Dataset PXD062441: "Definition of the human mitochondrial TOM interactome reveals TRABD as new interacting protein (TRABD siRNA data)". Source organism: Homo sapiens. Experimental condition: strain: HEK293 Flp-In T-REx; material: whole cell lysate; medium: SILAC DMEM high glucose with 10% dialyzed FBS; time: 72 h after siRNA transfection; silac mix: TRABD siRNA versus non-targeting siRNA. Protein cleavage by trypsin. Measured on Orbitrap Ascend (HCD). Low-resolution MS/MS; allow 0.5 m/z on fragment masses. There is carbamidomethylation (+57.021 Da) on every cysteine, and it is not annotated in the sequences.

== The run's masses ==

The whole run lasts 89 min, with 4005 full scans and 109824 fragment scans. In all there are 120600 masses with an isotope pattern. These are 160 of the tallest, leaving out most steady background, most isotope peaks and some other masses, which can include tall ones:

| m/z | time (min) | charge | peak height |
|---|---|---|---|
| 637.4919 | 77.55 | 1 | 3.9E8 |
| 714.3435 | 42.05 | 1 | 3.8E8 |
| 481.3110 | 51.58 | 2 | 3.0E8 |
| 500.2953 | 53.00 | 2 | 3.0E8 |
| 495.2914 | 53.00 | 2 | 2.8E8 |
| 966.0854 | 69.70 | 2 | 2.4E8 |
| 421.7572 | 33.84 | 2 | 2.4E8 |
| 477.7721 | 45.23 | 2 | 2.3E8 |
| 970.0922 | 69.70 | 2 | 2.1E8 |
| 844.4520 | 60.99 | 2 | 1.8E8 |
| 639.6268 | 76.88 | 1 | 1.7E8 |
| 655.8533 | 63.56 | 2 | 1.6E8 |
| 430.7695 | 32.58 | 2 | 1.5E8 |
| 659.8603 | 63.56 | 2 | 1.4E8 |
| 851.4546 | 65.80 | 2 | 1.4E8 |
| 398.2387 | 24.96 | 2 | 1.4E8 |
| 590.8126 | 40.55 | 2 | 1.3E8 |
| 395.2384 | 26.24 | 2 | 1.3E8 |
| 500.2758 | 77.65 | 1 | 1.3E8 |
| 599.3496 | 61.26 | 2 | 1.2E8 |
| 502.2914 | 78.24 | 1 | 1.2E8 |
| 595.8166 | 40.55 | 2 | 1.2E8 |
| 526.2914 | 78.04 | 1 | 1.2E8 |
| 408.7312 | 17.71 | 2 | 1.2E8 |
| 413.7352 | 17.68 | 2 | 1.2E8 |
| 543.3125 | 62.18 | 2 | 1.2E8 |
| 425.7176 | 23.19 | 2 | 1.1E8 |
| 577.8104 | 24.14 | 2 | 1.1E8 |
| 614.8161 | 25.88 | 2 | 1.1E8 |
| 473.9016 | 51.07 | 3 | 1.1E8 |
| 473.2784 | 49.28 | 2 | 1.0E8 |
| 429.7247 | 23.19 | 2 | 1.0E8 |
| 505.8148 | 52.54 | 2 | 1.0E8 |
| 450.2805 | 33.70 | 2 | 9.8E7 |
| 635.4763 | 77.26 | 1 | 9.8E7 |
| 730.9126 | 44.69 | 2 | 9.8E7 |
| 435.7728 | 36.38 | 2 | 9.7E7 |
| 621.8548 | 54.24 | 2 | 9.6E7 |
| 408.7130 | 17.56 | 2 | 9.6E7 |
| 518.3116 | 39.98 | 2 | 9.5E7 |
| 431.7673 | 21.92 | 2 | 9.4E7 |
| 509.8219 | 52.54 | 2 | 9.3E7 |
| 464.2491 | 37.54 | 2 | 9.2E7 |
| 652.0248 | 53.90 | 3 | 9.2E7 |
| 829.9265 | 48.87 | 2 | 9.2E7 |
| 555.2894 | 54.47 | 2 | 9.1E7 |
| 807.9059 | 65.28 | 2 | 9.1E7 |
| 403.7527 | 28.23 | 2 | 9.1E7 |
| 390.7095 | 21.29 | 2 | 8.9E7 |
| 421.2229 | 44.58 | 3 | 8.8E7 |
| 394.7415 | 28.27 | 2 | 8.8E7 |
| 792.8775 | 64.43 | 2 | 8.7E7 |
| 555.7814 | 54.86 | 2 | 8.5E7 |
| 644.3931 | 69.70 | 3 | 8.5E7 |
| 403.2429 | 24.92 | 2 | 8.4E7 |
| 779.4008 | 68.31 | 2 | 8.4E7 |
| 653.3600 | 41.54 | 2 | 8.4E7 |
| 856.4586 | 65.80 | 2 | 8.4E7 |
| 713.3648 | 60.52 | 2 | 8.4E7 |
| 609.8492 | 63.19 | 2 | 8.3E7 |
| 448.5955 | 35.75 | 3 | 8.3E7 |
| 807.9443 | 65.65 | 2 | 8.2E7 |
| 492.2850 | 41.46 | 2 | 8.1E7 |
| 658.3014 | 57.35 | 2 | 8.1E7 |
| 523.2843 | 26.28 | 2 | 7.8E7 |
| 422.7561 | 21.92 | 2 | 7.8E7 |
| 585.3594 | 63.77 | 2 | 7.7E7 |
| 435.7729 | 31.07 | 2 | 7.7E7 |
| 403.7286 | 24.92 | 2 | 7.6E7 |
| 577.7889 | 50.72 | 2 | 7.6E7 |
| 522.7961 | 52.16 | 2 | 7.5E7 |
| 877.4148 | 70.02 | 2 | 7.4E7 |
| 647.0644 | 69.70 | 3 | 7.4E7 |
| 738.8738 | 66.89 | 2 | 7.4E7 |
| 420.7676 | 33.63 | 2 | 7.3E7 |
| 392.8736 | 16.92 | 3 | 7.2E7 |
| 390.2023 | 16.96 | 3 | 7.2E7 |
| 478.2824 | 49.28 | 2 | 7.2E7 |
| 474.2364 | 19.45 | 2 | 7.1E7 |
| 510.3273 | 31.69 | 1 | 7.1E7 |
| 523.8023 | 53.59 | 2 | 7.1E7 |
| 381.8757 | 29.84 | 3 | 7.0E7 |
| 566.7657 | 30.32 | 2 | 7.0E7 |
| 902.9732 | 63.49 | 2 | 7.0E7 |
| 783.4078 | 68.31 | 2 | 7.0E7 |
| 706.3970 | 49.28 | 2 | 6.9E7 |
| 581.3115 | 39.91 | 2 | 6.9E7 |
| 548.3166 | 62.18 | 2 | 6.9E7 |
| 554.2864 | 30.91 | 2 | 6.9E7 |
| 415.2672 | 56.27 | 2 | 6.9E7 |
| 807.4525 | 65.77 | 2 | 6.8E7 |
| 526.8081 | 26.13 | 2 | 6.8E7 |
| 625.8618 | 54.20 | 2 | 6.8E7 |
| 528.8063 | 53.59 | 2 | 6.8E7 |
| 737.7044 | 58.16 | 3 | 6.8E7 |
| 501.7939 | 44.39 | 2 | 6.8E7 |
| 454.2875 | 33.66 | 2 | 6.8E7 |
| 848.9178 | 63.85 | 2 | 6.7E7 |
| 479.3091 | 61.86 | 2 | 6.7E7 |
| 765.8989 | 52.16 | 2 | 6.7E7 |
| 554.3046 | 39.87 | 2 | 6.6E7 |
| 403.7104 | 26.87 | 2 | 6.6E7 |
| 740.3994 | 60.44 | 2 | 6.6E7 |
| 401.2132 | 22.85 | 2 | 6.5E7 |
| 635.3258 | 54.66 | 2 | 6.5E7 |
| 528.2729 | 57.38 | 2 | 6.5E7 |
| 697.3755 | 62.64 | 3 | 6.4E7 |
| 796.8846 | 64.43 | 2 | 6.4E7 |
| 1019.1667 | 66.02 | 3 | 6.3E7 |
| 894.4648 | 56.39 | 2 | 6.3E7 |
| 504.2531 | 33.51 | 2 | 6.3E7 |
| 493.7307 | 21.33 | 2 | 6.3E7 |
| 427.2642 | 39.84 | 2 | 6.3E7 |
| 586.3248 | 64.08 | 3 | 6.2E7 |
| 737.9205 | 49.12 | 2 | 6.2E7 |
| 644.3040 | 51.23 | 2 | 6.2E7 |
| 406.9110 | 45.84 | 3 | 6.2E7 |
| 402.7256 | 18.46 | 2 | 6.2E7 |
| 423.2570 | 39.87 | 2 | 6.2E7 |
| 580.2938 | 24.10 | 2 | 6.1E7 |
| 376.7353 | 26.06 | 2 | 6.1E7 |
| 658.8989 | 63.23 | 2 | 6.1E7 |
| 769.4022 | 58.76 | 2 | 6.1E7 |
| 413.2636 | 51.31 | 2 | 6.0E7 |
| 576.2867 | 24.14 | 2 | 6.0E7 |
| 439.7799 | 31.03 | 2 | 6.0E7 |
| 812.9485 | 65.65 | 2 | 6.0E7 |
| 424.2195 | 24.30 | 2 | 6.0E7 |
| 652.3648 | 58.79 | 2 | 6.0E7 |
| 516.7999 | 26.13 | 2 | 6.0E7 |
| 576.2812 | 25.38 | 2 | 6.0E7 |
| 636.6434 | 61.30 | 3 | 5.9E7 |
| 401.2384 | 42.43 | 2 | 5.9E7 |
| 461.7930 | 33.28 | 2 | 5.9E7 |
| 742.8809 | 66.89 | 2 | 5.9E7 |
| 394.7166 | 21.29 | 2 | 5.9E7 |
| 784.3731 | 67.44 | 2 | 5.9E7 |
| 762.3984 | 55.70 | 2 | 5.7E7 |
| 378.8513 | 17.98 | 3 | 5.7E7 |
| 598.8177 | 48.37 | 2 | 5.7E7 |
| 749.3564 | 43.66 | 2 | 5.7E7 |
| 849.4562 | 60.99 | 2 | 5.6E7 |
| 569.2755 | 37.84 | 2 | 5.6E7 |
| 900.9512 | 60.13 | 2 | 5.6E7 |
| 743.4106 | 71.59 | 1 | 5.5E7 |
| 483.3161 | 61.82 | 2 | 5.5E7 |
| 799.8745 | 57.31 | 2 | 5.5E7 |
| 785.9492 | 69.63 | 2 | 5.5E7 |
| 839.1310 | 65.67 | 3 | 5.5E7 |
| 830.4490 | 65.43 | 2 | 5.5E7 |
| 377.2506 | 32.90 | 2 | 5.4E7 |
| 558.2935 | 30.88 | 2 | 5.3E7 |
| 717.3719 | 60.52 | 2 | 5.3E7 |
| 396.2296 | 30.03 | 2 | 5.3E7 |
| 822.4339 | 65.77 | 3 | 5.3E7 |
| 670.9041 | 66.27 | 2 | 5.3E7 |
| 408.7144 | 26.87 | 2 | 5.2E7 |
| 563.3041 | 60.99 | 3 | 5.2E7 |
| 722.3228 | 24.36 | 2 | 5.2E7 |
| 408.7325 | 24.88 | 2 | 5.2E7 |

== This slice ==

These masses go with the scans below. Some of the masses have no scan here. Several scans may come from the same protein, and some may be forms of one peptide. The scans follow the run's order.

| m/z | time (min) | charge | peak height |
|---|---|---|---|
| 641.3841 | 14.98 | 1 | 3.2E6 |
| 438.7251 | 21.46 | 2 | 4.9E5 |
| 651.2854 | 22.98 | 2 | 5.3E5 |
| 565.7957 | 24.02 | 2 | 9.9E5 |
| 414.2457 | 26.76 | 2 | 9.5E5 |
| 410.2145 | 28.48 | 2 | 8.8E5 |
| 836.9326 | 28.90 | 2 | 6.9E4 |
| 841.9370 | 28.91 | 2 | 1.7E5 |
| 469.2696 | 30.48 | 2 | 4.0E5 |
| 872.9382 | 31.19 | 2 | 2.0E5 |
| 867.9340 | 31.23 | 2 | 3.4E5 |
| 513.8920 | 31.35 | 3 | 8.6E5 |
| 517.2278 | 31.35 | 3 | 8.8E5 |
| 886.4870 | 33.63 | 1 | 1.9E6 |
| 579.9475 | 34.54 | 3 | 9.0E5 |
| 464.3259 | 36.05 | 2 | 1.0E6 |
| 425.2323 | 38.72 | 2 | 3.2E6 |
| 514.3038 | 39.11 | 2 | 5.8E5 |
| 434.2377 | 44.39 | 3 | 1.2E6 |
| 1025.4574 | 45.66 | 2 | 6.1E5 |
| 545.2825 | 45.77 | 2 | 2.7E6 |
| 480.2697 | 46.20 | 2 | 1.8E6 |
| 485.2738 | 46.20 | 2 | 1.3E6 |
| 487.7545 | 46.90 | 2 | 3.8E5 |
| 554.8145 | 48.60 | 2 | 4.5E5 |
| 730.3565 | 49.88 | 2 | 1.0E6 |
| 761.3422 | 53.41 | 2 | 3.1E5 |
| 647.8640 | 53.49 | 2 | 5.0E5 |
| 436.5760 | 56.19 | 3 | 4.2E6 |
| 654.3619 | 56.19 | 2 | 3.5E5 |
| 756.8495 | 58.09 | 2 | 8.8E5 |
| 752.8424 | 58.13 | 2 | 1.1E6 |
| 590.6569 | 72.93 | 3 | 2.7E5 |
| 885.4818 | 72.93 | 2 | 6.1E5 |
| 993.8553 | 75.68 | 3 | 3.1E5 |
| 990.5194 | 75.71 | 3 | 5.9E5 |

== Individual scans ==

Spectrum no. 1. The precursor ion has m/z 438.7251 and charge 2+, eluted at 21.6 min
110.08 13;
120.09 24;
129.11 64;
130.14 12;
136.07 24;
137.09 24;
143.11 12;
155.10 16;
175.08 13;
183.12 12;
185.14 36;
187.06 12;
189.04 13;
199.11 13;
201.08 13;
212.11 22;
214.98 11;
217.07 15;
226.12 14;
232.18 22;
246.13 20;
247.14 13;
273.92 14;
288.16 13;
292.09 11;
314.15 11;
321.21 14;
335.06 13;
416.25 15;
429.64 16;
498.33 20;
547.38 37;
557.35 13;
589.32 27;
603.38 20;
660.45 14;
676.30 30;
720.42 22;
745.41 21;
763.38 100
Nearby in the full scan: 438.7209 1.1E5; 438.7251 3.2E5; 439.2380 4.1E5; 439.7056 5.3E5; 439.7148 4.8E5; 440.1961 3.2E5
Top candidate: ISEGTGFR(+10)
P(correct): 0.99
From: Probable ATP-dependent RNA helicase DDX52 (DDX52, Q9Y2R4)
Fragment matches: F immonium 120.09, b_2-H2O 183.12, y_1 185.14, b_2 201.08, y_2-H2O 314.15, parent-H2O²⁺ 429.64, y_5 547.38, y_6 676.30, y_7-H2O 745.41, y_7 763.38

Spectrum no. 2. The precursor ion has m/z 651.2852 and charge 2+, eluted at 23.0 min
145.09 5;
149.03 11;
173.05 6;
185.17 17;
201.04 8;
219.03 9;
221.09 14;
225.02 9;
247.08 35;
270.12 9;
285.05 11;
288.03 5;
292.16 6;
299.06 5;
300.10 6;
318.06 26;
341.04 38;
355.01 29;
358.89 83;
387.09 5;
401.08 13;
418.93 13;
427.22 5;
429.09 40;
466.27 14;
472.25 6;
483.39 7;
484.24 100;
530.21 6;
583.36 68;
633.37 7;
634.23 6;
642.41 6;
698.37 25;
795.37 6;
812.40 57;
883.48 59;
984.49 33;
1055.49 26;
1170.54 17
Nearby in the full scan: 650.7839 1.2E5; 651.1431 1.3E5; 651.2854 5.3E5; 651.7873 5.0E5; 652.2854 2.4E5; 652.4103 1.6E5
Top candidate: MDATANDVPSDR(+10)
P(correct): 0.99
From: Protein disulfide-isomerase A4 (PDIA4, P13667)
Fragment matches: y_1 185.17, a_2 219.03, b_2 247.08, b_3 318.06, y_3 387.09, b_4-H2O 401.08, y_4-H2O 466.27, b_5-H2O 472.25, y_4 484.24, y_5 583.36, parent-H2O²⁺ 642.41, y_6 698.37, y_7-NH3 795.37, y_7 812.40, y_8 883.48, y_9 984.49, y_10 1055.49, y_11 1170.54

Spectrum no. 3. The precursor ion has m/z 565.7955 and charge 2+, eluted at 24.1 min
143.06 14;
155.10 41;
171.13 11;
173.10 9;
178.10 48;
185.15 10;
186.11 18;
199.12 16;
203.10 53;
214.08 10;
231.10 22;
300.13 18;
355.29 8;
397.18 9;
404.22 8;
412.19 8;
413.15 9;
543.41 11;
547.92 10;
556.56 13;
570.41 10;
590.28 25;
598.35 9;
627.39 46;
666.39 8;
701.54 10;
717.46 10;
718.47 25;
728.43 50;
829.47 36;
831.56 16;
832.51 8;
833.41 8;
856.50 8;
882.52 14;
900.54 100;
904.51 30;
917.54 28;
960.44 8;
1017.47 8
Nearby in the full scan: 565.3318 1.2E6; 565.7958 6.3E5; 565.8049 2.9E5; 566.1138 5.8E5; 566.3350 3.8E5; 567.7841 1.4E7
Top candidate: VMATTGGTNLR(+10)
P(correct): 0.99
From: Probable ATP-dependent RNA helicase DDX6 (DDX6, P26196)
Fragment matches: y_1 185.15, a_2 203.10, b_2-NH3 214.08, b_2 231.10, y_3 412.19, y_5 570.41, y_6 627.39, y_7 728.43, y_8 829.47, y_9-H2O 882.52, y_9 900.54

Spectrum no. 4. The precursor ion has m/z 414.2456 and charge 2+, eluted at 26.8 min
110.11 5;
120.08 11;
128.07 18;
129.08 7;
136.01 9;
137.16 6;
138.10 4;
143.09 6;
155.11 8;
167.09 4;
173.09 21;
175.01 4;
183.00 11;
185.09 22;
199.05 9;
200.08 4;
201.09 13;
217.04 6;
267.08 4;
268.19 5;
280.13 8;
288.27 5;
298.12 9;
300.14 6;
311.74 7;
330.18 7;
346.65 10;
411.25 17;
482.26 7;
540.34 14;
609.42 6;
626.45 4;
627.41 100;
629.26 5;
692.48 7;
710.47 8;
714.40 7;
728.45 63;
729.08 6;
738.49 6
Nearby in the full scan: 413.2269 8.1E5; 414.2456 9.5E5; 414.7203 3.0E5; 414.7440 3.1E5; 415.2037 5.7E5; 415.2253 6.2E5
Top candidate: VTSELLR(+10)
P(correct): 0.99
From: Xaa-Pro aminopeptidase 1 (XPNPEP1, Q9NQW7) (or a close relative)
Fragment matches: y_1-H2O 167.09, a_2 173.09, b_2-H2O 183.00, y_1 185.09, b_2 201.09, y_2-H2O 280.13, b_3 288.27, y_2 298.12, y_3 411.25, y_4 540.34, y_5-H2O 609.42, y_5 627.41, y_6-H2O 710.47, y_6 728.45

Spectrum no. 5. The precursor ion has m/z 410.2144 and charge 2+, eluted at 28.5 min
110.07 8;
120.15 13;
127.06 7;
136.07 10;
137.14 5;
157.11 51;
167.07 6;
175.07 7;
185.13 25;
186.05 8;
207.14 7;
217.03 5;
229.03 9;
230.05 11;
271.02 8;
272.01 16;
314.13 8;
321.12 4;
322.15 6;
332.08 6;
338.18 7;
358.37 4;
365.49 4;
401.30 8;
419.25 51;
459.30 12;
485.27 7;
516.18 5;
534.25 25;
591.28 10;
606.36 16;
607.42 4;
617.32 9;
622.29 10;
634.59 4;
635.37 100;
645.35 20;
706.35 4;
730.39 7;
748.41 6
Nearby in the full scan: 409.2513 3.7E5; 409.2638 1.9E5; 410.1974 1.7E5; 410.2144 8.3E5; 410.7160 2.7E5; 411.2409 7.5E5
Top candidate: ALTDSFR(+10)
P(correct): 0.99
From: Sorcin (SRI, P30626)
Fragment matches: F immonium 120.15, a_2 157.11, y_1 or b_2 185.13, y_2-H2O 314.13, y_2 332.08, y_3 419.25, y_4-H2O 516.18, y_4 534.25, b_6-H2O or y_5-H2O 617.32, y_5 635.37, y_6-H2O 730.39, y_6 748.41

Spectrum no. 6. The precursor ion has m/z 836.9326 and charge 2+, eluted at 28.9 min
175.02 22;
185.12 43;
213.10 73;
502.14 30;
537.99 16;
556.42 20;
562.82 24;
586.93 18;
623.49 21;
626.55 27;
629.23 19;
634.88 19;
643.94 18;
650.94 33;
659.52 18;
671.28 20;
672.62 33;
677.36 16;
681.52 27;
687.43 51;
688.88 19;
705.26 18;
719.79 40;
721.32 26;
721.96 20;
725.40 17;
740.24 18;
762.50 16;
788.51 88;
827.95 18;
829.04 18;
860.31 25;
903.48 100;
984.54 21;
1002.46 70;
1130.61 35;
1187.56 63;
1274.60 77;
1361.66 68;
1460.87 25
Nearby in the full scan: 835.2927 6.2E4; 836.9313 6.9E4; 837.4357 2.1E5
Top candidate: VLVSSGQVDTGQQQAR
P(correct): 0.99
From: WD repeat-containing protein 62 (WDR62, O43379)
Fragment matches: y_1 175.02, a_2 185.12, b_2 213.10, y_4 502.14, b_7 671.28, y_13²⁺ 681.52, y_6 687.43, y_14-H2O²⁺ 721.96, y_7 788.51, parent-H2O²⁺ 827.95, y_8 903.48, y_9-H2O 984.54, y_9 1002.46, y_10 1130.61, y_11 1187.56, y_12 1274.60, y_13 1361.66, y_14 1460.87

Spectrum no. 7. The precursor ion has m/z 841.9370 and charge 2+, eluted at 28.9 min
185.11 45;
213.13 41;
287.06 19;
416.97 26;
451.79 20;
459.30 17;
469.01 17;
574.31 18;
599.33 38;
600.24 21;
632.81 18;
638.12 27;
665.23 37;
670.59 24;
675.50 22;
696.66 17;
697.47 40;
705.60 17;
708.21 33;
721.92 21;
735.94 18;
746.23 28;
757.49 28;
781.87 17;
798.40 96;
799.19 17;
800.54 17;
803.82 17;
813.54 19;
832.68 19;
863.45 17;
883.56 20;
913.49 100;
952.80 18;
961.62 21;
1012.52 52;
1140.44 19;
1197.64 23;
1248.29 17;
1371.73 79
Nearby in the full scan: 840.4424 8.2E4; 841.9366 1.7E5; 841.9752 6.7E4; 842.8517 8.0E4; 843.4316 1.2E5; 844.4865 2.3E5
Relative to scan 6, the neutral mass is about 10.01 Da heavier. Recurring here: scan 6's b_2. Shifted by that mass: scan 6's y_6 to 697.47, y_7 to 798.40, y_8 to 913.49, y_9 to 1012.52, y_11 to 1197.64.
Top candidate: VLVSSGQVDTGQQQAR(+10)
P(correct): 0.99
From: WD repeat-containing protein 62 (WDR62, O43379)
Fragment matches: y_1 or a_2 185.11, b_2 213.13, y_11²⁺ 599.33, y_6 697.47, y_14²⁺ 735.94, y_7 798.40, y_8 913.49, y_9 1012.52, y_11 1197.64, y_13 1371.73

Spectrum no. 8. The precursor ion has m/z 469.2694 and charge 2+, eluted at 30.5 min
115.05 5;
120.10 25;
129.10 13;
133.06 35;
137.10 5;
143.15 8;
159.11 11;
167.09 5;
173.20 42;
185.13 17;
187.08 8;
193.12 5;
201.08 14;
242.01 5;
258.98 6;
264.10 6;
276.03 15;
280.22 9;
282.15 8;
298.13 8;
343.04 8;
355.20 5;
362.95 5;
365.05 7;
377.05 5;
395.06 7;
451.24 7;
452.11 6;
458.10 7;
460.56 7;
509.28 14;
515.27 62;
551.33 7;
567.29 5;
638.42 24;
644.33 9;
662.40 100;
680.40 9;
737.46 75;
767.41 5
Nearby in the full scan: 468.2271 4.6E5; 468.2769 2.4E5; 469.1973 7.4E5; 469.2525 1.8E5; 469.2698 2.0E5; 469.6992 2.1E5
Top candidate: TVVENLPR(+10)
P(correct): 0.99
From: E3 ubiquitin-protein ligase RNF181 (RNF181, Q9P0P0)
Fragment matches: y_1-H2O 167.09, a_2 173.20, y_1 185.13, b_2 201.08, y_2-H2O 264.10, y_4 509.28, a_5 515.27, y_5 638.42, y_6 737.46

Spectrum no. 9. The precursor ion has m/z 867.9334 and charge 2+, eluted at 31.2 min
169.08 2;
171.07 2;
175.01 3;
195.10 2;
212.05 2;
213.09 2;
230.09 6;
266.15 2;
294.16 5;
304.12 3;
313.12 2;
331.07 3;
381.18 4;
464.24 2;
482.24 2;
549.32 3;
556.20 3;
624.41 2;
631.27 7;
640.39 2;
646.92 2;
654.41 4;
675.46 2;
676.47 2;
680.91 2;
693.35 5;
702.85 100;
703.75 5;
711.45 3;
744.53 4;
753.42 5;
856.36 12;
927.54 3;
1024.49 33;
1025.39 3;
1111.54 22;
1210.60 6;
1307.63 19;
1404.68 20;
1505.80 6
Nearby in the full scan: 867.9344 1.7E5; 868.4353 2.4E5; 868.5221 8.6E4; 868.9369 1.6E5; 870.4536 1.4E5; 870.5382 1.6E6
Top candidate: TQTPPVSPAPQPTEER
P(correct): 0.99
From: Src substrate cortactin (CTTN, Q14247)
Fragment matches: y_1 175.01, b_2-H2O 212.05, b_2-NH3 213.09, b_2 230.09, y_2 304.12, b_3-H2O 313.12, b_3 331.07, y_8²⁺ 464.24, y_10²⁺ 556.20, b_6 624.41, y_5 631.27, y_12²⁺ 654.41, b_7-H2O 693.35, y_13²⁺ 702.85, b_7 711.45, y_14-H2O²⁺ 744.53, y_14²⁺ 753.42, y_7 856.36, y_8 927.54, y_9 1024.49, y_9+i 1025.39, y_10 1111.54, y_11 1210.60, y_12 1307.63, y_13 1404.68, y_14 1505.80

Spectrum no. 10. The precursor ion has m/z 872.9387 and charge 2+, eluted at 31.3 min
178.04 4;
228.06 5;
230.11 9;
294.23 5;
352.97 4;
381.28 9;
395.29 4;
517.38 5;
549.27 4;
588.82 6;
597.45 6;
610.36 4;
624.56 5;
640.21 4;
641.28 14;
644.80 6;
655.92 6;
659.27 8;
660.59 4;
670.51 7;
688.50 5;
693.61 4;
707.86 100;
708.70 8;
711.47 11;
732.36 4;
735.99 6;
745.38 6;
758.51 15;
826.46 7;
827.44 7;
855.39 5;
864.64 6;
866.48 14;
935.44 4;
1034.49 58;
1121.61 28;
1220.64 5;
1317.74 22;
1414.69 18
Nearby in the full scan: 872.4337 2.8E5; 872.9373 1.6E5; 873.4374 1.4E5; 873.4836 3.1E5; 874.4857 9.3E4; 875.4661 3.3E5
Compared with scan 9, the neutral mass is about 10.01 Da heavier. Shared peaks include that scan's b_2 and b_7. Moved by the same mass: scan 9's y_5 to 641.28, y_7 to 866.48, y_9 to 1034.49, y_10 to 1121.61, y_11 to 1220.64.
Top candidate: TQTPPVSPAPQPTEER(+10)
P(correct): 0.99
From: Src substrate cortactin (CTTN, Q14247)
Fragment matches: b_2 230.11, y_5 641.28, y_12²⁺ 659.27, y_13²⁺ 707.86, b_7 711.47, y_14²⁺ 758.51, y_7 866.48, y_9 1034.49, y_10 1121.61, y_11 1220.64, y_12 1317.74, y_13 1414.69

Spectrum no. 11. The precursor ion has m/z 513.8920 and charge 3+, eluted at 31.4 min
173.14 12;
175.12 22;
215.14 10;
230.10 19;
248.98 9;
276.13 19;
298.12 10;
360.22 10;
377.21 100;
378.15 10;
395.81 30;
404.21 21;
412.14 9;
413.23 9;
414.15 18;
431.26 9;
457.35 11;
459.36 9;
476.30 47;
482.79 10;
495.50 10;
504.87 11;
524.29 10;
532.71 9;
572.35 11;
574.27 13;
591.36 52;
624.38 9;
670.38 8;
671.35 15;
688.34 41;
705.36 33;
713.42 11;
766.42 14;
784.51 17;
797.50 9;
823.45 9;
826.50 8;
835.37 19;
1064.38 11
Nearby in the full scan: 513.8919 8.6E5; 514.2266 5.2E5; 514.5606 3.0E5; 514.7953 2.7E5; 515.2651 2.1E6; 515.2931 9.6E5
Top candidate: FEHCNFNDVTTR
P(correct): 0.99
From: CD59 glycoprotein (CD59, P13987)
Fragment matches: y_1 175.12, y_2 276.13, y_3-NH3 360.22, y_3 377.21, y_3+i 378.15, b_3 414.15, y_4 476.30, b_8²⁺ 532.71, b_4 574.27, y_5 591.36, b_5 688.34, y_6 705.36, b_6 835.37, b_8 1064.38

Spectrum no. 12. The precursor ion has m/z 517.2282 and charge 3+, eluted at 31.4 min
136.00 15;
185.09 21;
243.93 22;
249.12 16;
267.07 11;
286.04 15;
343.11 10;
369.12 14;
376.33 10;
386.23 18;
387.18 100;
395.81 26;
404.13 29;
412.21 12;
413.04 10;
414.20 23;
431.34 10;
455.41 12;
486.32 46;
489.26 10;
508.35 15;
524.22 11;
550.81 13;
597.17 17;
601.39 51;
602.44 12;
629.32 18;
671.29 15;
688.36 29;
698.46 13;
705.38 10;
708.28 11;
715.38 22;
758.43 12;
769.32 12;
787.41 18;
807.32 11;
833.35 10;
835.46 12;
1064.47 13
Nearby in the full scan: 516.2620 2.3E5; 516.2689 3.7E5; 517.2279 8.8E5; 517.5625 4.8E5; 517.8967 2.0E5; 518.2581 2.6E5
Compared with scan 11, this peptide measures about 10.01 Da heavier. Shared peaks include that scan's b_3, b_5, b_6 and b_8. Moved by the same mass: that scan's y_1 to 185.09, y_2 to 286.04, y_3 to 387.18, y_4 to 486.32, y_5 to 601.39.
Top candidate: FEHCNFNDVTTR(+10)
P(correct): 0.99
From: CD59 glycoprotein (CD59, P13987)
Fragment matches: y_1 185.09, y_4²⁺ 243.93, a_2 249.12, y_2 286.04, a_3 386.23, y_3 387.18, b_3 414.20, y_4 486.32, y_5 601.39, y_5+i 602.44, b_5-NH3 671.29, b_5 688.36, y_6 715.38, b_6 835.46, b_8 1064.47

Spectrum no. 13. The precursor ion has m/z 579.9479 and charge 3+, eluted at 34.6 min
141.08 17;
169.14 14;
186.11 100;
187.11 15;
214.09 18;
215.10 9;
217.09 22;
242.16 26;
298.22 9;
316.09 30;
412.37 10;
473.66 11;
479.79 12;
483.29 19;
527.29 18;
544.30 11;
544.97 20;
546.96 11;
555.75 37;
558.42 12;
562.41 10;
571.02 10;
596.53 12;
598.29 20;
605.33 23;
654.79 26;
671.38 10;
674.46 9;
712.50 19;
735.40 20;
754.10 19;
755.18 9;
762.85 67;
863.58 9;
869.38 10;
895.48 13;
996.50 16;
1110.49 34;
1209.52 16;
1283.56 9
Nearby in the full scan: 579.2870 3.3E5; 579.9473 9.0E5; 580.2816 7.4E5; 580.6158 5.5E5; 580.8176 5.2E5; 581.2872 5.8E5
Top candidate: NVTDVVNTCHDAGISK(+8)
P(correct): 0.99
From: RNA-splicing ligase RtcB homolog (RTCB, Q9Y3I0)
Fragment matches: a_2 186.11, b_2 214.09, y_2 242.16, b_3-NH3 298.22, y_4 412.37, y_5 483.29, y_10-H2O²⁺ 546.96, y_10²⁺ 555.75, b_10²⁺ 571.02, y_11-H2O²⁺ 596.53, y_6 598.29, y_11²⁺ 605.33, y_12²⁺ or b_12-H2O²⁺ 654.79, y_13²⁺ 712.50, y_7 735.40, y_14²⁺ 762.85, y_8 895.48, y_9 996.50, y_10 1110.49, y_11 1209.52

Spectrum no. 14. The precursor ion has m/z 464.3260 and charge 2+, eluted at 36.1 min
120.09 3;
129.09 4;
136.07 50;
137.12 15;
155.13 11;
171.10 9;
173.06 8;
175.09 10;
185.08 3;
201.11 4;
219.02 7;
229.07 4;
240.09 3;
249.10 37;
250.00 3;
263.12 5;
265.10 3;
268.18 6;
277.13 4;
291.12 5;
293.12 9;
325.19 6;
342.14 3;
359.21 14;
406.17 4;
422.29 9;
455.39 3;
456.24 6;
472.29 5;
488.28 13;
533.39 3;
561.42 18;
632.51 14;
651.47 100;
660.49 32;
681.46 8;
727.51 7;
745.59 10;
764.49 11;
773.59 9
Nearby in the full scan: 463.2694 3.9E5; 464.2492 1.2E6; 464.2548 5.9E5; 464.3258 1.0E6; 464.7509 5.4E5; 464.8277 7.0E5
Top candidate: LR(+10)PIAVIK(+8)
P(correct): 0.99
From: RNA-splicing ligase RtcB homolog (RTCB, Q9Y3I0)
Fragment matches: y_1 155.13, b_2-NH3 263.12, y_2 268.18, b_3-H2O 359.21, parent-H2O²⁺ 455.39, b_4-H2O 472.29, b_5 561.42, a_6 632.51, b_6 660.49, a_7 745.59, b_7 773.59

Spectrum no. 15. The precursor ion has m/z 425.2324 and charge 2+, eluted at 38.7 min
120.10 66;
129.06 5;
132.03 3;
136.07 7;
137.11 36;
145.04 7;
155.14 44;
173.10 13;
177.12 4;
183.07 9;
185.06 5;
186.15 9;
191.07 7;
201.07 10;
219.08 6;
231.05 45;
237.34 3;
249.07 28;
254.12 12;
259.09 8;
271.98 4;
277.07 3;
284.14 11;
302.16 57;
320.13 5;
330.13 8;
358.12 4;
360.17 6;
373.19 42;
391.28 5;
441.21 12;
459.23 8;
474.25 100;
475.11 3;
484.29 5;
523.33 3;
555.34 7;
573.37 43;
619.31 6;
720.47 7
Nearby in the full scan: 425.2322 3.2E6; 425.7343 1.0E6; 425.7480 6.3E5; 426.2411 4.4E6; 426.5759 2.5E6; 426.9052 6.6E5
Top candidate: EFVTAFK(+8)
P(correct): 0.99
From: Protein disulfide-isomerase A4 (PDIA4, P13667)
Fragment matches: F immonium 120.10, y_1-H2O 137.11, y_1 155.14, a_2 249.07, b_2-H2O 259.09, b_2 277.07, y_2-H2O 284.14, y_2 302.16, b_3-H2O 358.12, y_3 373.19, b_4-H2O 459.23, y_4 474.25, y_4+i 475.11, y_5-H2O 555.34, y_5 573.37, y_6 720.47

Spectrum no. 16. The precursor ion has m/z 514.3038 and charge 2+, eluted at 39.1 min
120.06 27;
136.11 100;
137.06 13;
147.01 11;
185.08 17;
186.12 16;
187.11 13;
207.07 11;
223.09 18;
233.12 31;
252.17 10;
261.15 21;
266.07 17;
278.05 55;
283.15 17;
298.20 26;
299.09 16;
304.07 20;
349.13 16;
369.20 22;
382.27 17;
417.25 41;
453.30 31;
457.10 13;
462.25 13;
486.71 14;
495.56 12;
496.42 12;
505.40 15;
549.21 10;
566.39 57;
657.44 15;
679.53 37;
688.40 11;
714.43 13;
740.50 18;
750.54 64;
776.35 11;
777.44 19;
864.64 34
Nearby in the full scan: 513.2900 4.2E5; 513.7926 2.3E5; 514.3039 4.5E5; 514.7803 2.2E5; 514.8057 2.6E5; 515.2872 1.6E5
Top candidate: YNALLAVQK(+8)
P(correct): 0.99
From: V-type proton ATPase subunit H (ATP6V1H, Q9UI12)
Fragment matches: b_2-NH3 261.15, b_2 278.05, y_2 283.15, b_3 349.13, y_3 382.27, y_4 453.30, b_4 462.25, parent-H2O²⁺ 505.40, y_5 566.39, y_6 679.53, y_7 750.54, y_8 864.64

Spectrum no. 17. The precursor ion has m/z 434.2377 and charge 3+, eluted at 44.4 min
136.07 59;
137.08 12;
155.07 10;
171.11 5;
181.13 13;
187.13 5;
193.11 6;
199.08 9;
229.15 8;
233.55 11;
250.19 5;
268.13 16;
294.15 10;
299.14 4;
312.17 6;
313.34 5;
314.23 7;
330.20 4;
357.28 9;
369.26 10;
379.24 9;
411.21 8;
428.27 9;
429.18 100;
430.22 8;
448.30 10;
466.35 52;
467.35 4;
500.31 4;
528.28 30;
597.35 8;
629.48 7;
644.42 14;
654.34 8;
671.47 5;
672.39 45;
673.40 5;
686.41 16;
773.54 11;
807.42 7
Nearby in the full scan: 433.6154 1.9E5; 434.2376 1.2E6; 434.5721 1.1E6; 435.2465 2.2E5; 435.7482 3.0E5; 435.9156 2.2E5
Top candidate: R(+10)FDVSGYPTLK(+8)
P(correct): 0.50
Close rivals: R(+10)FDVSGYPTIK(+8) (0.50)
From: Protein disulfide-isomerase A4 (PDIA4, P13667)
Fragment matches (best match): Y immonium 136.07, y_1 155.07, y_2-H2O 250.19, y_2 268.13, b_5-H2O²⁺ 299.14, b_2 314.23, y_3 369.26, b_3-H2O 411.21, b_3 429.18, b_3+i 430.22, y_4-H2O 448.30, y_4 466.35, y_4+i 467.35, a_4 500.31, b_4 528.28, b_5-H2O 597.35, y_5 629.48, b_6-H2O 654.34, b_6 672.39, b_6+i 673.40, y_6 686.41, y_7 773.54

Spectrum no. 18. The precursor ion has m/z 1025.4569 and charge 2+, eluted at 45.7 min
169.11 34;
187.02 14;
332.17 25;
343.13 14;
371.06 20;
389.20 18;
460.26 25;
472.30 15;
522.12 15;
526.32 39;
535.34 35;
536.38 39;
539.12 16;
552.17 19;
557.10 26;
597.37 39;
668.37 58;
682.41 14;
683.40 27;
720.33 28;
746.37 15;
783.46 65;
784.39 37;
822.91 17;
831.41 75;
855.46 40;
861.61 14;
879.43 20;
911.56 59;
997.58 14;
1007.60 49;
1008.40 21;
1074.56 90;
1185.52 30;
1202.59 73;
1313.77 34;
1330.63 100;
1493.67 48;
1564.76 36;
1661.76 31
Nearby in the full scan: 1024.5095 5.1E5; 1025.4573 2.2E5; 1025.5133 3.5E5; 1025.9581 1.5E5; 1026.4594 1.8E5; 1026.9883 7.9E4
Top candidate: GESDPAYQQYQDAANNLR(+10)
P(correct): 0.99
From: Protein disulfide-isomerase A4 (PDIA4, P13667)
Fragment matches: b_2-H2O 169.11, b_2 187.02, b_4-H2O 371.06, b_4 389.20, y_4 526.32, b_6-H2O 539.12, b_6 557.10, y_5 597.37, y_6 668.37, b_7 720.33, y_7 783.46, y_7+i 784.39, y_14²⁺ or b_8-NH3 831.41, y_8 911.56, y_9 1074.56, y_10-NH3 1185.52, y_10 1202.59, y_11 1330.63, y_12 1493.67, y_13 1564.76, y_14 1661.76

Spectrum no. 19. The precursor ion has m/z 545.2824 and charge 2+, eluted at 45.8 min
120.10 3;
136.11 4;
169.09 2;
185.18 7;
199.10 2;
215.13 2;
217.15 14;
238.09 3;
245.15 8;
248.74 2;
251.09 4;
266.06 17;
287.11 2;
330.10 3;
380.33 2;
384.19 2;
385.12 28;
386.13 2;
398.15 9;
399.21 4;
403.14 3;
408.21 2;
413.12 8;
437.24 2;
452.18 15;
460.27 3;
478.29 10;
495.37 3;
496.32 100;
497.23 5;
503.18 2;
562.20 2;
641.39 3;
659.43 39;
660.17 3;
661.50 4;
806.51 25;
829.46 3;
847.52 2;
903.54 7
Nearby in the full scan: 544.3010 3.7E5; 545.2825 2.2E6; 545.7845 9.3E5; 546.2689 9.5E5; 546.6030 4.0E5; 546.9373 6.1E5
Top candidate: EGPFYPTLR(+10)
P(correct): 0.99
From: Malignant T-cell-amplified sequence 1 (MCTS1, Q9ULC4)
Fragment matches: F immonium 120.10, Y immonium 136.11, b_2-H2O 169.09, y_1 185.18, y_4²⁺ 248.74, b_3-H2O 266.06, b_4-H2O 413.12, y_7²⁺ 452.18, y_4-H2O 478.29, y_4 496.32, y_4+i 497.23, y_5-H2O 641.39, y_5 659.43, y_6 806.51, y_7 903.54

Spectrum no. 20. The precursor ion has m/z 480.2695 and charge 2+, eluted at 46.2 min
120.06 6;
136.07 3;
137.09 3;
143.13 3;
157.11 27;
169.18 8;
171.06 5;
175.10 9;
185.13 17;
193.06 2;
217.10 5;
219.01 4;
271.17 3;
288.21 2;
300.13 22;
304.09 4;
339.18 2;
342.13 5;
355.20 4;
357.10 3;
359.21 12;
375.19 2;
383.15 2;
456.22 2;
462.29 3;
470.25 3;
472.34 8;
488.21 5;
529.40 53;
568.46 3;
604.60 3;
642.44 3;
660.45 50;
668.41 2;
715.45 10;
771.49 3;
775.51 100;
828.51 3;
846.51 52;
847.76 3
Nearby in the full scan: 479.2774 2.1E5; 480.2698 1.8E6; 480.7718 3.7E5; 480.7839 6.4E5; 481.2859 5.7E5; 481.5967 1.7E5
Top candidate: LADMGIAIR
P(correct): 0.99
From: RNA-splicing ligase RtcB homolog (RTCB, Q9Y3I0)
Fragment matches: a_2 or y_1-H2O 157.11, y_1 175.10, b_2 185.13, y_2-NH3 271.17, y_2 288.21, b_3 300.13, y_3-NH3 342.13, y_3 359.21, b_5-H2O 470.25, y_4 472.34, b_5 488.21, y_5 529.40, y_6 660.45, y_7 775.51, y_8-H2O 828.51, y_8 846.51

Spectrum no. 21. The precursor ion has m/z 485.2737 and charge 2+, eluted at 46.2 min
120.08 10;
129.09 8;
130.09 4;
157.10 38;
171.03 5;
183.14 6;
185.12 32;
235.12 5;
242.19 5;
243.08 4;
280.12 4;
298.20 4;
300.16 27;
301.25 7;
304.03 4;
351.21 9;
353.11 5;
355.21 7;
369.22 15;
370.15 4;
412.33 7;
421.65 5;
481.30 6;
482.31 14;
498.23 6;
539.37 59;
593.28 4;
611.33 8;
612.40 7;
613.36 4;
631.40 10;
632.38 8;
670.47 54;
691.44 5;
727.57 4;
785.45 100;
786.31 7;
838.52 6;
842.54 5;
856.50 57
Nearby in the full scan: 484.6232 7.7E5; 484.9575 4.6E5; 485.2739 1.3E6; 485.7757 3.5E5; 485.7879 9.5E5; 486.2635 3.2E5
Compared with scan 20, the neutral mass is about 10.01 Da heavier. The peaks in common include that scan's b_3. Shifted by that mass: scan 20's y_2 to 298.20, y_3 to 369.22, y_4 to 482.31, y_5 to 539.37, y_6 to 670.47.
Top candidate: LADMGIAIR(+10)
P(correct): 0.99
From: RNA-splicing ligase RtcB homolog (RTCB, Q9Y3I0)
Fragment matches: a_2 157.10, y_1 or b_2 185.12, y_2-H2O 280.12, y_2 298.20, b_3 300.16, y_3-H2O 351.21, y_3 369.22, y_3+i 370.15, y_4 482.31, y_5 539.37, y_6 670.47, y_7 785.45, y_7+i 786.31, y_8-H2O 838.52, y_8 856.50

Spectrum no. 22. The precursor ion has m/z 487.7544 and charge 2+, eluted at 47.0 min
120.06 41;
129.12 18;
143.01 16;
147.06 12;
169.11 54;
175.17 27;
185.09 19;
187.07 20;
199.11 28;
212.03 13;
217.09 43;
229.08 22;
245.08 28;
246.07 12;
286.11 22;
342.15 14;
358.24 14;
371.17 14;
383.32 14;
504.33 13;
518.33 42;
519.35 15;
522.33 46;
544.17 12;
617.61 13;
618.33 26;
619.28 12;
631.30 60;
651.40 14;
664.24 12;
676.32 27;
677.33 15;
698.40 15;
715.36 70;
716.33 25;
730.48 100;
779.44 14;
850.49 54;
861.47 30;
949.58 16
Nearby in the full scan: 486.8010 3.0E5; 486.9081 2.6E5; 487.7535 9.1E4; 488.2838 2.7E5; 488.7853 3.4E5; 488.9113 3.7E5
Top candidate: LMVSMLDR(+10)
P(correct): 0.95
From: Sorcin (SRI, P30626)
Fragment matches: y_1 185.09, a_2 217.09, b_2 245.08, y_4 or b_5-H2O 544.17, y_5 631.30, y_6 730.48, y_7 861.47

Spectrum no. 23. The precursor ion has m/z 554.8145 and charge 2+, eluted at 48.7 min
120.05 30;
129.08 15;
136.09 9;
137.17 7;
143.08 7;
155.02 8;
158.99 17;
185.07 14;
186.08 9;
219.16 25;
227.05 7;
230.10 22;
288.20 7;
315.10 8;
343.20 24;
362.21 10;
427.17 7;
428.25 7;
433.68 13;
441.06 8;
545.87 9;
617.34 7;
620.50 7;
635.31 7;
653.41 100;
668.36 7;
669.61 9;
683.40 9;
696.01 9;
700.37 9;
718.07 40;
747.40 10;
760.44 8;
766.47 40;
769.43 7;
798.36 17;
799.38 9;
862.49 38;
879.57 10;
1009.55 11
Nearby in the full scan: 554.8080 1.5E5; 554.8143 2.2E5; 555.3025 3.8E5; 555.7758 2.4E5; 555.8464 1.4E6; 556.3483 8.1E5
Top candidate: TGAIIPELER(+10)
P(correct): 0.99
From: 5'-nucleotidase domain-containing protein 2 (NT5DC2, Q9H857)
Fragment matches: b_2 158.99, y_1 185.07, b_3 230.10, b_4 343.20, y_3 427.17, a_5 428.25, parent-H2O²⁺ 545.87, y_5-H2O 635.31, y_5 653.41, y_6 766.47, y_7-NH3 862.49, y_7 879.57

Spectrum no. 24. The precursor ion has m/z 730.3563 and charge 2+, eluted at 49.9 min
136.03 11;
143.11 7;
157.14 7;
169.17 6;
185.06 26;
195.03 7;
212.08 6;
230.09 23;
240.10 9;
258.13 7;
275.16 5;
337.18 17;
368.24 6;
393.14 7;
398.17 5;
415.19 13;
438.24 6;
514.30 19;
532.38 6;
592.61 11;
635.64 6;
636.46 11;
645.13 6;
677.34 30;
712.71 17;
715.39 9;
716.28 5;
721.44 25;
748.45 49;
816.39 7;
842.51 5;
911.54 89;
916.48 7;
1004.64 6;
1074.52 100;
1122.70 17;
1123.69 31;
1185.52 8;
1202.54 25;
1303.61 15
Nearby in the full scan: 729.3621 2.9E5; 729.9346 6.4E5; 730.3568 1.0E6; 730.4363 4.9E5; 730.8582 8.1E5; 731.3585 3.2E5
Top candidate: GVTQYYAYVTER(+10)
P(correct): 0.99
From: Probable ATP-dependent RNA helicase DDX6 (DDX6, P26196)
Fragment matches: Y immonium 136.03, b_2 157.14, y_1 185.06, a_3 230.09, b_3-H2O 240.10, b_3 258.13, b_4-H2O 368.24, y_3-NH3 398.17, y_3 415.19, y_4 514.30, b_5-NH3 532.38, y_5 677.34, parent-H2O²⁺ 721.44, y_6 748.45, y_7 911.54, y_8 1074.52, y_9-NH3 1185.52, y_9 1202.54, y_10 1303.61

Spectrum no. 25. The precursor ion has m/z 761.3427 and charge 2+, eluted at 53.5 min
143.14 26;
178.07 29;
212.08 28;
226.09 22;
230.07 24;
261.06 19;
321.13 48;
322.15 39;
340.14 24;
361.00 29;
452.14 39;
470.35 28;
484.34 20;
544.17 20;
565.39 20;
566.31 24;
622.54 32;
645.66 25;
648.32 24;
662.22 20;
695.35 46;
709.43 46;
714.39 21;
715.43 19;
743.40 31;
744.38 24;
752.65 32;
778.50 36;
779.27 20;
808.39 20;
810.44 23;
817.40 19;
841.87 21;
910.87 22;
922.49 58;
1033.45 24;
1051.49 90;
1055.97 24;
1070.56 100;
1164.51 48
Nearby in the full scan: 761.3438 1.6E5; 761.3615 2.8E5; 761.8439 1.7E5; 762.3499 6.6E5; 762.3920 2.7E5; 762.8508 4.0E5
Top candidate: CCMPYTPICIAK(+8)
P(correct): 0.80
Close rivals: none of these (0.20)
From: Xaa-Pro aminopeptidase 1 (XPNPEP1, Q9NQW7), if the peptide is right
Fragment matches: y_2 226.09, b_2 321.13, b_3 452.14, y_6 709.43, parent-H2O²⁺ 752.65, y_7 810.44, y_9 1070.56

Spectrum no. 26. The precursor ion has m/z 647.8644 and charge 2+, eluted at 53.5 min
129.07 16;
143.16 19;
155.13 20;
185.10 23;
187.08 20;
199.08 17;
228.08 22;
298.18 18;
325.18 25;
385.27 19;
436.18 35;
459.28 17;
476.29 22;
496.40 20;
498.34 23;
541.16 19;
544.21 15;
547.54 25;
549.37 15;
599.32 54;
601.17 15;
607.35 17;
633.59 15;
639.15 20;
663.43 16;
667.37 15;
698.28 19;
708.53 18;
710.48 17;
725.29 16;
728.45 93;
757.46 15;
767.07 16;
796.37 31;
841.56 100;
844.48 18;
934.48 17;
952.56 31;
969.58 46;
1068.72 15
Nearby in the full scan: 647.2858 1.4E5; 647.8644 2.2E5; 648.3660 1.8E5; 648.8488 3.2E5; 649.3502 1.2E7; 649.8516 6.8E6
Top candidate: EPVQLETLSIR(+10)
P(correct): 0.99
From: Small nuclear ribonucleoprotein Sm D1 (SNRPD1, P62314)
Fragment matches: y_1 185.10, a_2 199.08, a_3 or y_2 298.18, y_3 385.27, b_4-H2O 436.18, y_4 498.34, b_5-H2O 549.37, y_5 599.32, parent-H2O²⁺ 639.15, y_6 728.45, y_7 841.56, y_8-NH3 952.56, y_8 969.58, y_9 1068.72

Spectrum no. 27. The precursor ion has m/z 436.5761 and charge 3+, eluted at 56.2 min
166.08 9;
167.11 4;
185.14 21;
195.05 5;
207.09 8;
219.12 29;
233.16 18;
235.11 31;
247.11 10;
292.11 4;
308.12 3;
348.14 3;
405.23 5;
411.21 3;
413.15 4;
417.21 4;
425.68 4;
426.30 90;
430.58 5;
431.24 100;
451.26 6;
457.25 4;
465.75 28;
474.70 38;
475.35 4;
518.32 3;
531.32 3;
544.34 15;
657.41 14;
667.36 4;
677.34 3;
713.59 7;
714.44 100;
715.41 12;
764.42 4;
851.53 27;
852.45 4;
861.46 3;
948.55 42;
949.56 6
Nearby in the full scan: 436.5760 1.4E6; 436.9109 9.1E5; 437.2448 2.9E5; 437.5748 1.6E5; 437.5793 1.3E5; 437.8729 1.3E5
Top candidate: VFIPHGLIMDR(+10)
P(correct): 0.99
From: Hypoxanthine-guanine phosphoribosyltransferase (HPRT1, P00492)
Fragment matches: y_1 185.14, a_2 219.12, b_2 247.11, y_3-H2O 413.15, y_7-H2O²⁺ 417.21, y_7²⁺ 426.30, y_3 431.24, b_4 457.25, y_8-H2O²⁺ 465.75, y_8²⁺ 474.70, y_9²⁺ 531.32, y_4 544.34, y_5 657.41, y_6 714.44, y_6+i 715.41, b_7 764.42, y_7 851.53, y_7+i 852.45, y_8 948.55, y_8+i 949.56

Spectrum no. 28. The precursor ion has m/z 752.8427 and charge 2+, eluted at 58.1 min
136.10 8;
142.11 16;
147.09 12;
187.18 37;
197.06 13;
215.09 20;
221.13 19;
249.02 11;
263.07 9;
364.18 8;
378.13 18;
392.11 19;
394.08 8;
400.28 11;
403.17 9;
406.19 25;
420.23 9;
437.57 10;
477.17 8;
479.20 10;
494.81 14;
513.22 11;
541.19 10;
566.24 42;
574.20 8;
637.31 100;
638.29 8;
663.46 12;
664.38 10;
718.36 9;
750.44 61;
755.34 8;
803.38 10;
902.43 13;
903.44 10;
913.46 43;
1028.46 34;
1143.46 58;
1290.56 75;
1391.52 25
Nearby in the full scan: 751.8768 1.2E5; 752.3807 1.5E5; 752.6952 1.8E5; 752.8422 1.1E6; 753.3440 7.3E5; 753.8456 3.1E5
Top candidate: ITFDDYIACCVK
P(correct): 0.99
From: Sorcin (SRI, P30626)
Fragment matches: Y immonium 136.10, y_1 147.09, a_2 187.18, b_2-H2O 197.06, b_2 215.09, y_3 406.19, b_4 477.17, y_4 566.24, b_5-H2O 574.20, y_5 637.31, y_5+i 638.29, y_6 750.44, b_6 755.34, y_7 913.46, y_8 1028.46, y_9 1143.46, y_10 1290.56, y_11 1391.52

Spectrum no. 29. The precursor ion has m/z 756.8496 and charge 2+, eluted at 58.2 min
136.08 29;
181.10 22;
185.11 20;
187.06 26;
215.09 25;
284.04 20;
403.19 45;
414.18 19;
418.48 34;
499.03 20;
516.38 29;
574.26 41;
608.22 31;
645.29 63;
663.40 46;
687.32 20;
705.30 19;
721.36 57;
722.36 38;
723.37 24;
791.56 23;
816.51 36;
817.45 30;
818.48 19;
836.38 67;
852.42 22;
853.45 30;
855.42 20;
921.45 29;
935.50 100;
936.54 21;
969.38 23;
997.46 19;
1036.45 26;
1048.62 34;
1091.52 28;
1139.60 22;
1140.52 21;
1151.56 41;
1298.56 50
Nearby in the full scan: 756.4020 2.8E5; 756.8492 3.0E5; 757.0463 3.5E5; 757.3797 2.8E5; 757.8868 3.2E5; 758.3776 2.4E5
Compared with scan 28, the neutral mass is about 8.01 Da heavier. The peaks in common include that scan's b_2. Shifted by that mass: scan 28's y_3 to 414.18, y_4 to 574.26, y_5 to 645.29, y_7 to 921.45, y_8 to 1036.45.
Top candidate: ITFDDYIACCVK(+8)
P(correct): 0.99
From: Sorcin (SRI, P30626)
Fragment matches: Y immonium 136.08, a_2 187.06, b_2 215.09, y_3 414.18, y_4 574.26, y_5 645.29, y_7 921.45, y_8 1036.45, y_9 1151.56, y_10 1298.56

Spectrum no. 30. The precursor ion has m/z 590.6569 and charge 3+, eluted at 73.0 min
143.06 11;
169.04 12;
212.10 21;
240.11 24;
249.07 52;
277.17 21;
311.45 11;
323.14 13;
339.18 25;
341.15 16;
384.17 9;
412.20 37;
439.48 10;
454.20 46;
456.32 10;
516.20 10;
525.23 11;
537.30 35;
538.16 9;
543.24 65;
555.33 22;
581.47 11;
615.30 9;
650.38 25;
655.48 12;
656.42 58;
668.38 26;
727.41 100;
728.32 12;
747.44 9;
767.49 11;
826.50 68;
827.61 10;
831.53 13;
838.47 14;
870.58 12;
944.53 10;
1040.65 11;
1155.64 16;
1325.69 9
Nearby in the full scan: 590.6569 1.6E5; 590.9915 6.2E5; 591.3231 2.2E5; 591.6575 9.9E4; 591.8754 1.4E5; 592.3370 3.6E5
Top candidate: LYPAAVDTIVAIMAEGK(+8)
P(correct): 0.99
From: Malignant T-cell-amplified sequence 1 (MCTS1, Q9ULC4)
Fragment matches: y_2 212.10, a_2 249.07, b_2 277.17, y_3-H2O 323.14, y_3 341.15, y_4 412.20, b_5 516.20, y_5-H2O 525.23, y_5 543.24, b_6 615.30, y_6 656.42, y_7 727.41, y_7+i 728.32, y_15²⁺ 747.44, y_8 826.50, y_8+i 827.61, b_8 831.53, b_9 944.53, y_10 1040.65, y_11 1155.64, y_13 1325.69

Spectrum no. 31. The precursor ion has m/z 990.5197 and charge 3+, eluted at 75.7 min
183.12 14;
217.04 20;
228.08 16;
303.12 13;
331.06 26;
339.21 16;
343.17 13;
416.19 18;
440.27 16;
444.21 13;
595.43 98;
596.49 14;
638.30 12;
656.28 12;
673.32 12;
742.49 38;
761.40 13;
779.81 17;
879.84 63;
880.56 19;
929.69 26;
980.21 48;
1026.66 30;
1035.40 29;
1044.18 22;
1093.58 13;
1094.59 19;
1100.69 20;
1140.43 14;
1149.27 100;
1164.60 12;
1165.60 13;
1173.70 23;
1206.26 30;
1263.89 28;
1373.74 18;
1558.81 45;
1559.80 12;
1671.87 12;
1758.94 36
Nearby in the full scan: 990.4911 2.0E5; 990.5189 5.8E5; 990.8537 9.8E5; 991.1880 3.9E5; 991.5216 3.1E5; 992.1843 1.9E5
Top candidate: SENLDNPIQTVSLGQSLFFHFPPLLR
P(correct): 0.99
From: BOS complex subunit NOMO2 (NOMO2, Q5JPE7) (or a close relative)
Fragment matches: b_2 217.04, a_3 303.12, b_3 331.06, a_4 416.19, y_7²⁺ 440.27, b_4 444.21, y_5 595.43, y_5+i 596.49, b_6-NH3 656.28, b_6 673.32, y_6 742.49, y_13²⁺ 779.81, y_15²⁺ 879.84, y_16²⁺ 929.69, y_17²⁺ 980.21, y_8 1026.66, y_18²⁺ 1044.18, b_10-H2O 1094.59, y_19²⁺ 1100.69, y_20²⁺ 1149.27, y_9 1173.70, y_21²⁺ 1206.26, y_22²⁺ 1263.89, y_11 1373.74, y_13 1558.81, y_13+i 1559.80, y_14 1671.87, y_15 1758.94

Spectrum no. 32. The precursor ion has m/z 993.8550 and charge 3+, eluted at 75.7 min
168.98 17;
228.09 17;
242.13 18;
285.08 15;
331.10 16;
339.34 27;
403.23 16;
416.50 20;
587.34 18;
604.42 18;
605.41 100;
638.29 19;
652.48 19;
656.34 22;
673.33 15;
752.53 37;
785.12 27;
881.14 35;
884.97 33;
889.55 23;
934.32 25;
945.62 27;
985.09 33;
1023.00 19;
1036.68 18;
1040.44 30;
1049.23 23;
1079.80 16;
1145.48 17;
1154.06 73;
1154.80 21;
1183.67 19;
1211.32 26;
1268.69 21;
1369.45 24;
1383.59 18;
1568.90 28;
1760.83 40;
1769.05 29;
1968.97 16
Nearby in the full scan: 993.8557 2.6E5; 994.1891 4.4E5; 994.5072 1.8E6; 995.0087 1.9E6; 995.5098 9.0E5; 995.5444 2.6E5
Compared with scan 31, this peptide measures about 10.01 Da heavier. Shared peaks include that scan's b_3 and b_6. Shifted by that mass: scan 31's y_5 to 605.41, y_6 to 752.53, y_8 to 1036.68, y_9 to 1183.67, y_13 to 1568.90.
Top candidate: SENLDNPIQTVSLGQSLFFHFPPLLR(+10)
P(correct): 0.99
From: BOS complex subunit NOMO2 (NOMO2, Q5JPE7) (or a close relative)
Fragment matches: b_3 331.10, y_5-H2O 587.34, y_5 605.41, b_6-NH3 656.34, b_6 673.33, y_6 752.53, y_13²⁺ 785.12, y_15²⁺ 884.97, y_7 889.55, y_16²⁺ 934.32, y_17²⁺ 985.09, y_8 1036.68, y_18²⁺ 1049.23, y_20²⁺ 1154.06, y_9 1183.67, y_21²⁺ 1211.32, y_22²⁺ 1268.69, y_13 1568.90, y_15 1769.05, y_17 1968.97

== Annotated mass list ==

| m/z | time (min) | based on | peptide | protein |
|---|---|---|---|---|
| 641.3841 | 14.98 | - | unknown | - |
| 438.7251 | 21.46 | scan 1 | ISEGTGFR(+10) | DDX52 |
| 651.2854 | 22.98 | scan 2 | MDATANDVPSDR(+10) | PDIA4 |
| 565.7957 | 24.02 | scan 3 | VMATTGGTNLR(+10) | DDX6 |
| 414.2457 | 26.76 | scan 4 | VTSELLR(+10) | XPNPEP1 (or a close relative) |
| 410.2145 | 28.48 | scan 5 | ALTDSFR(+10) | SRI |
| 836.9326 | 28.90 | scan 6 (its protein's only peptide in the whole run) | VLVSSGQVDTGQQQAR | WDR62 (rests on one peptide) |
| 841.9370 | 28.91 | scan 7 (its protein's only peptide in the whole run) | VLVSSGQVDTGQQQAR(+10) | WDR62 (rests on one peptide) |
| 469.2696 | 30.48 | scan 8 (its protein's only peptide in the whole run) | TVVENLPR(+10) | RNF181 (rests on one peptide) |
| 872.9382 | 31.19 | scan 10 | TQTPPVSPAPQPTEER(+10) | CTTN |
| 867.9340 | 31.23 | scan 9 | TQTPPVSPAPQPTEER | CTTN |
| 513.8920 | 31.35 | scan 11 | FEHCNFNDVTTR | CD59 |
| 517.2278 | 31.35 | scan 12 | FEHCNFNDVTTR(+10) | CD59 |
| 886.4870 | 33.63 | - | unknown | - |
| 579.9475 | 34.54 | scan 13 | NVTDVVNTCHDAGISK(+8) | RTCB |
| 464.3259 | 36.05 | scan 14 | LR(+10)PIAVIK(+8) | RTCB |
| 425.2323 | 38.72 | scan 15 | EFVTAFK(+8) | PDIA4 |
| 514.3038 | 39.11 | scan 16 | YNALLAVQK(+8) | ATP6V1H |
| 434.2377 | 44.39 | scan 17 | R(+10)FDVSGYPTLK(+8) (I or L uncertain) | PDIA4 |
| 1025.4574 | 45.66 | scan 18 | GESDPAYQQYQDAANNLR(+10) | PDIA4 |
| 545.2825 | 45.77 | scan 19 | EGPFYPTLR(+10) | MCTS1 |
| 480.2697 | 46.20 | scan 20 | LADMGIAIR | RTCB |
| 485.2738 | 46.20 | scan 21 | LADMGIAIR(+10) | RTCB |
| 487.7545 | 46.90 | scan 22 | LMVSMLDR(+10) | SRI |
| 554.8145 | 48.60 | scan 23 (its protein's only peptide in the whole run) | TGAIIPELER(+10) | NT5DC2 (rests on one peptide) |
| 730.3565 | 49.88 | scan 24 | GVTQYYAYVTER(+10) | DDX6 |
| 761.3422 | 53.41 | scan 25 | CCMPYTPICIAK(+8) (uncertain) | XPNPEP1, if the peptide is right |
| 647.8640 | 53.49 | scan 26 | EPVQLETLSIR(+10) | SNRPD1 |
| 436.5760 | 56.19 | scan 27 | VFIPHGLIMDR(+10) | HPRT1 |
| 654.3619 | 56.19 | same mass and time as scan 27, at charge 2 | VFIPHGLIMDR(+10) | HPRT1 |
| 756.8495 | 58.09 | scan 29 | ITFDDYIACCVK(+8) | SRI |
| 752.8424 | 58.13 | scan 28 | ITFDDYIACCVK | SRI |
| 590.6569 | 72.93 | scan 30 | LYPAAVDTIVAIMAEGK(+8) | MCTS1 |
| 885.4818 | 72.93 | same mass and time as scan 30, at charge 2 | LYPAAVDTIVAIMAEGK(+8) | MCTS1 |
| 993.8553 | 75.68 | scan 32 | SENLDNPIQTVSLGQSLFFHFPPLLR(+10) | NOMO2 (or a close relative) |
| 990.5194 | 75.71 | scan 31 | SENLDNPIQTVSLGQSLFFHFPPLLR | NOMO2 (or a close relative) |

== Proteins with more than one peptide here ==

- Scans 2, 15, 17 and 18: 4 peptides of Protein disulfide-isomerase A4 (PDIA4, P13667). These scans cover residues 131-141, 314-331, 500-506 and 583-594 of its 645 residues.
- Scans 3 and 24: 2 peptides of Probable ATP-dependent RNA helicase DDX6 (DDX6, P26196). These scans cover residues 196-206 and 308-319 of its 483 residues.
- Scans 5, 22, 28 and 29: 3 peptides of Sorcin (SRI, P30626). These scans cover residues 77-84, 154-165 and 168-174 of its 198 residues.
- Scans 13, 14, 20 and 21: 3 peptides of RNA-splicing ligase RtcB homolog (RTCB, Q9Y3I0). These scans cover residues 452-460, 477-492 and 497-504 of its 505 residues.
- Scans 19 and 30: 2 peptides of Malignant T-cell-amplified sequence 1 (MCTS1, Q9ULC4). These scans cover residues 75-83 and 123-139 of its 181 residues.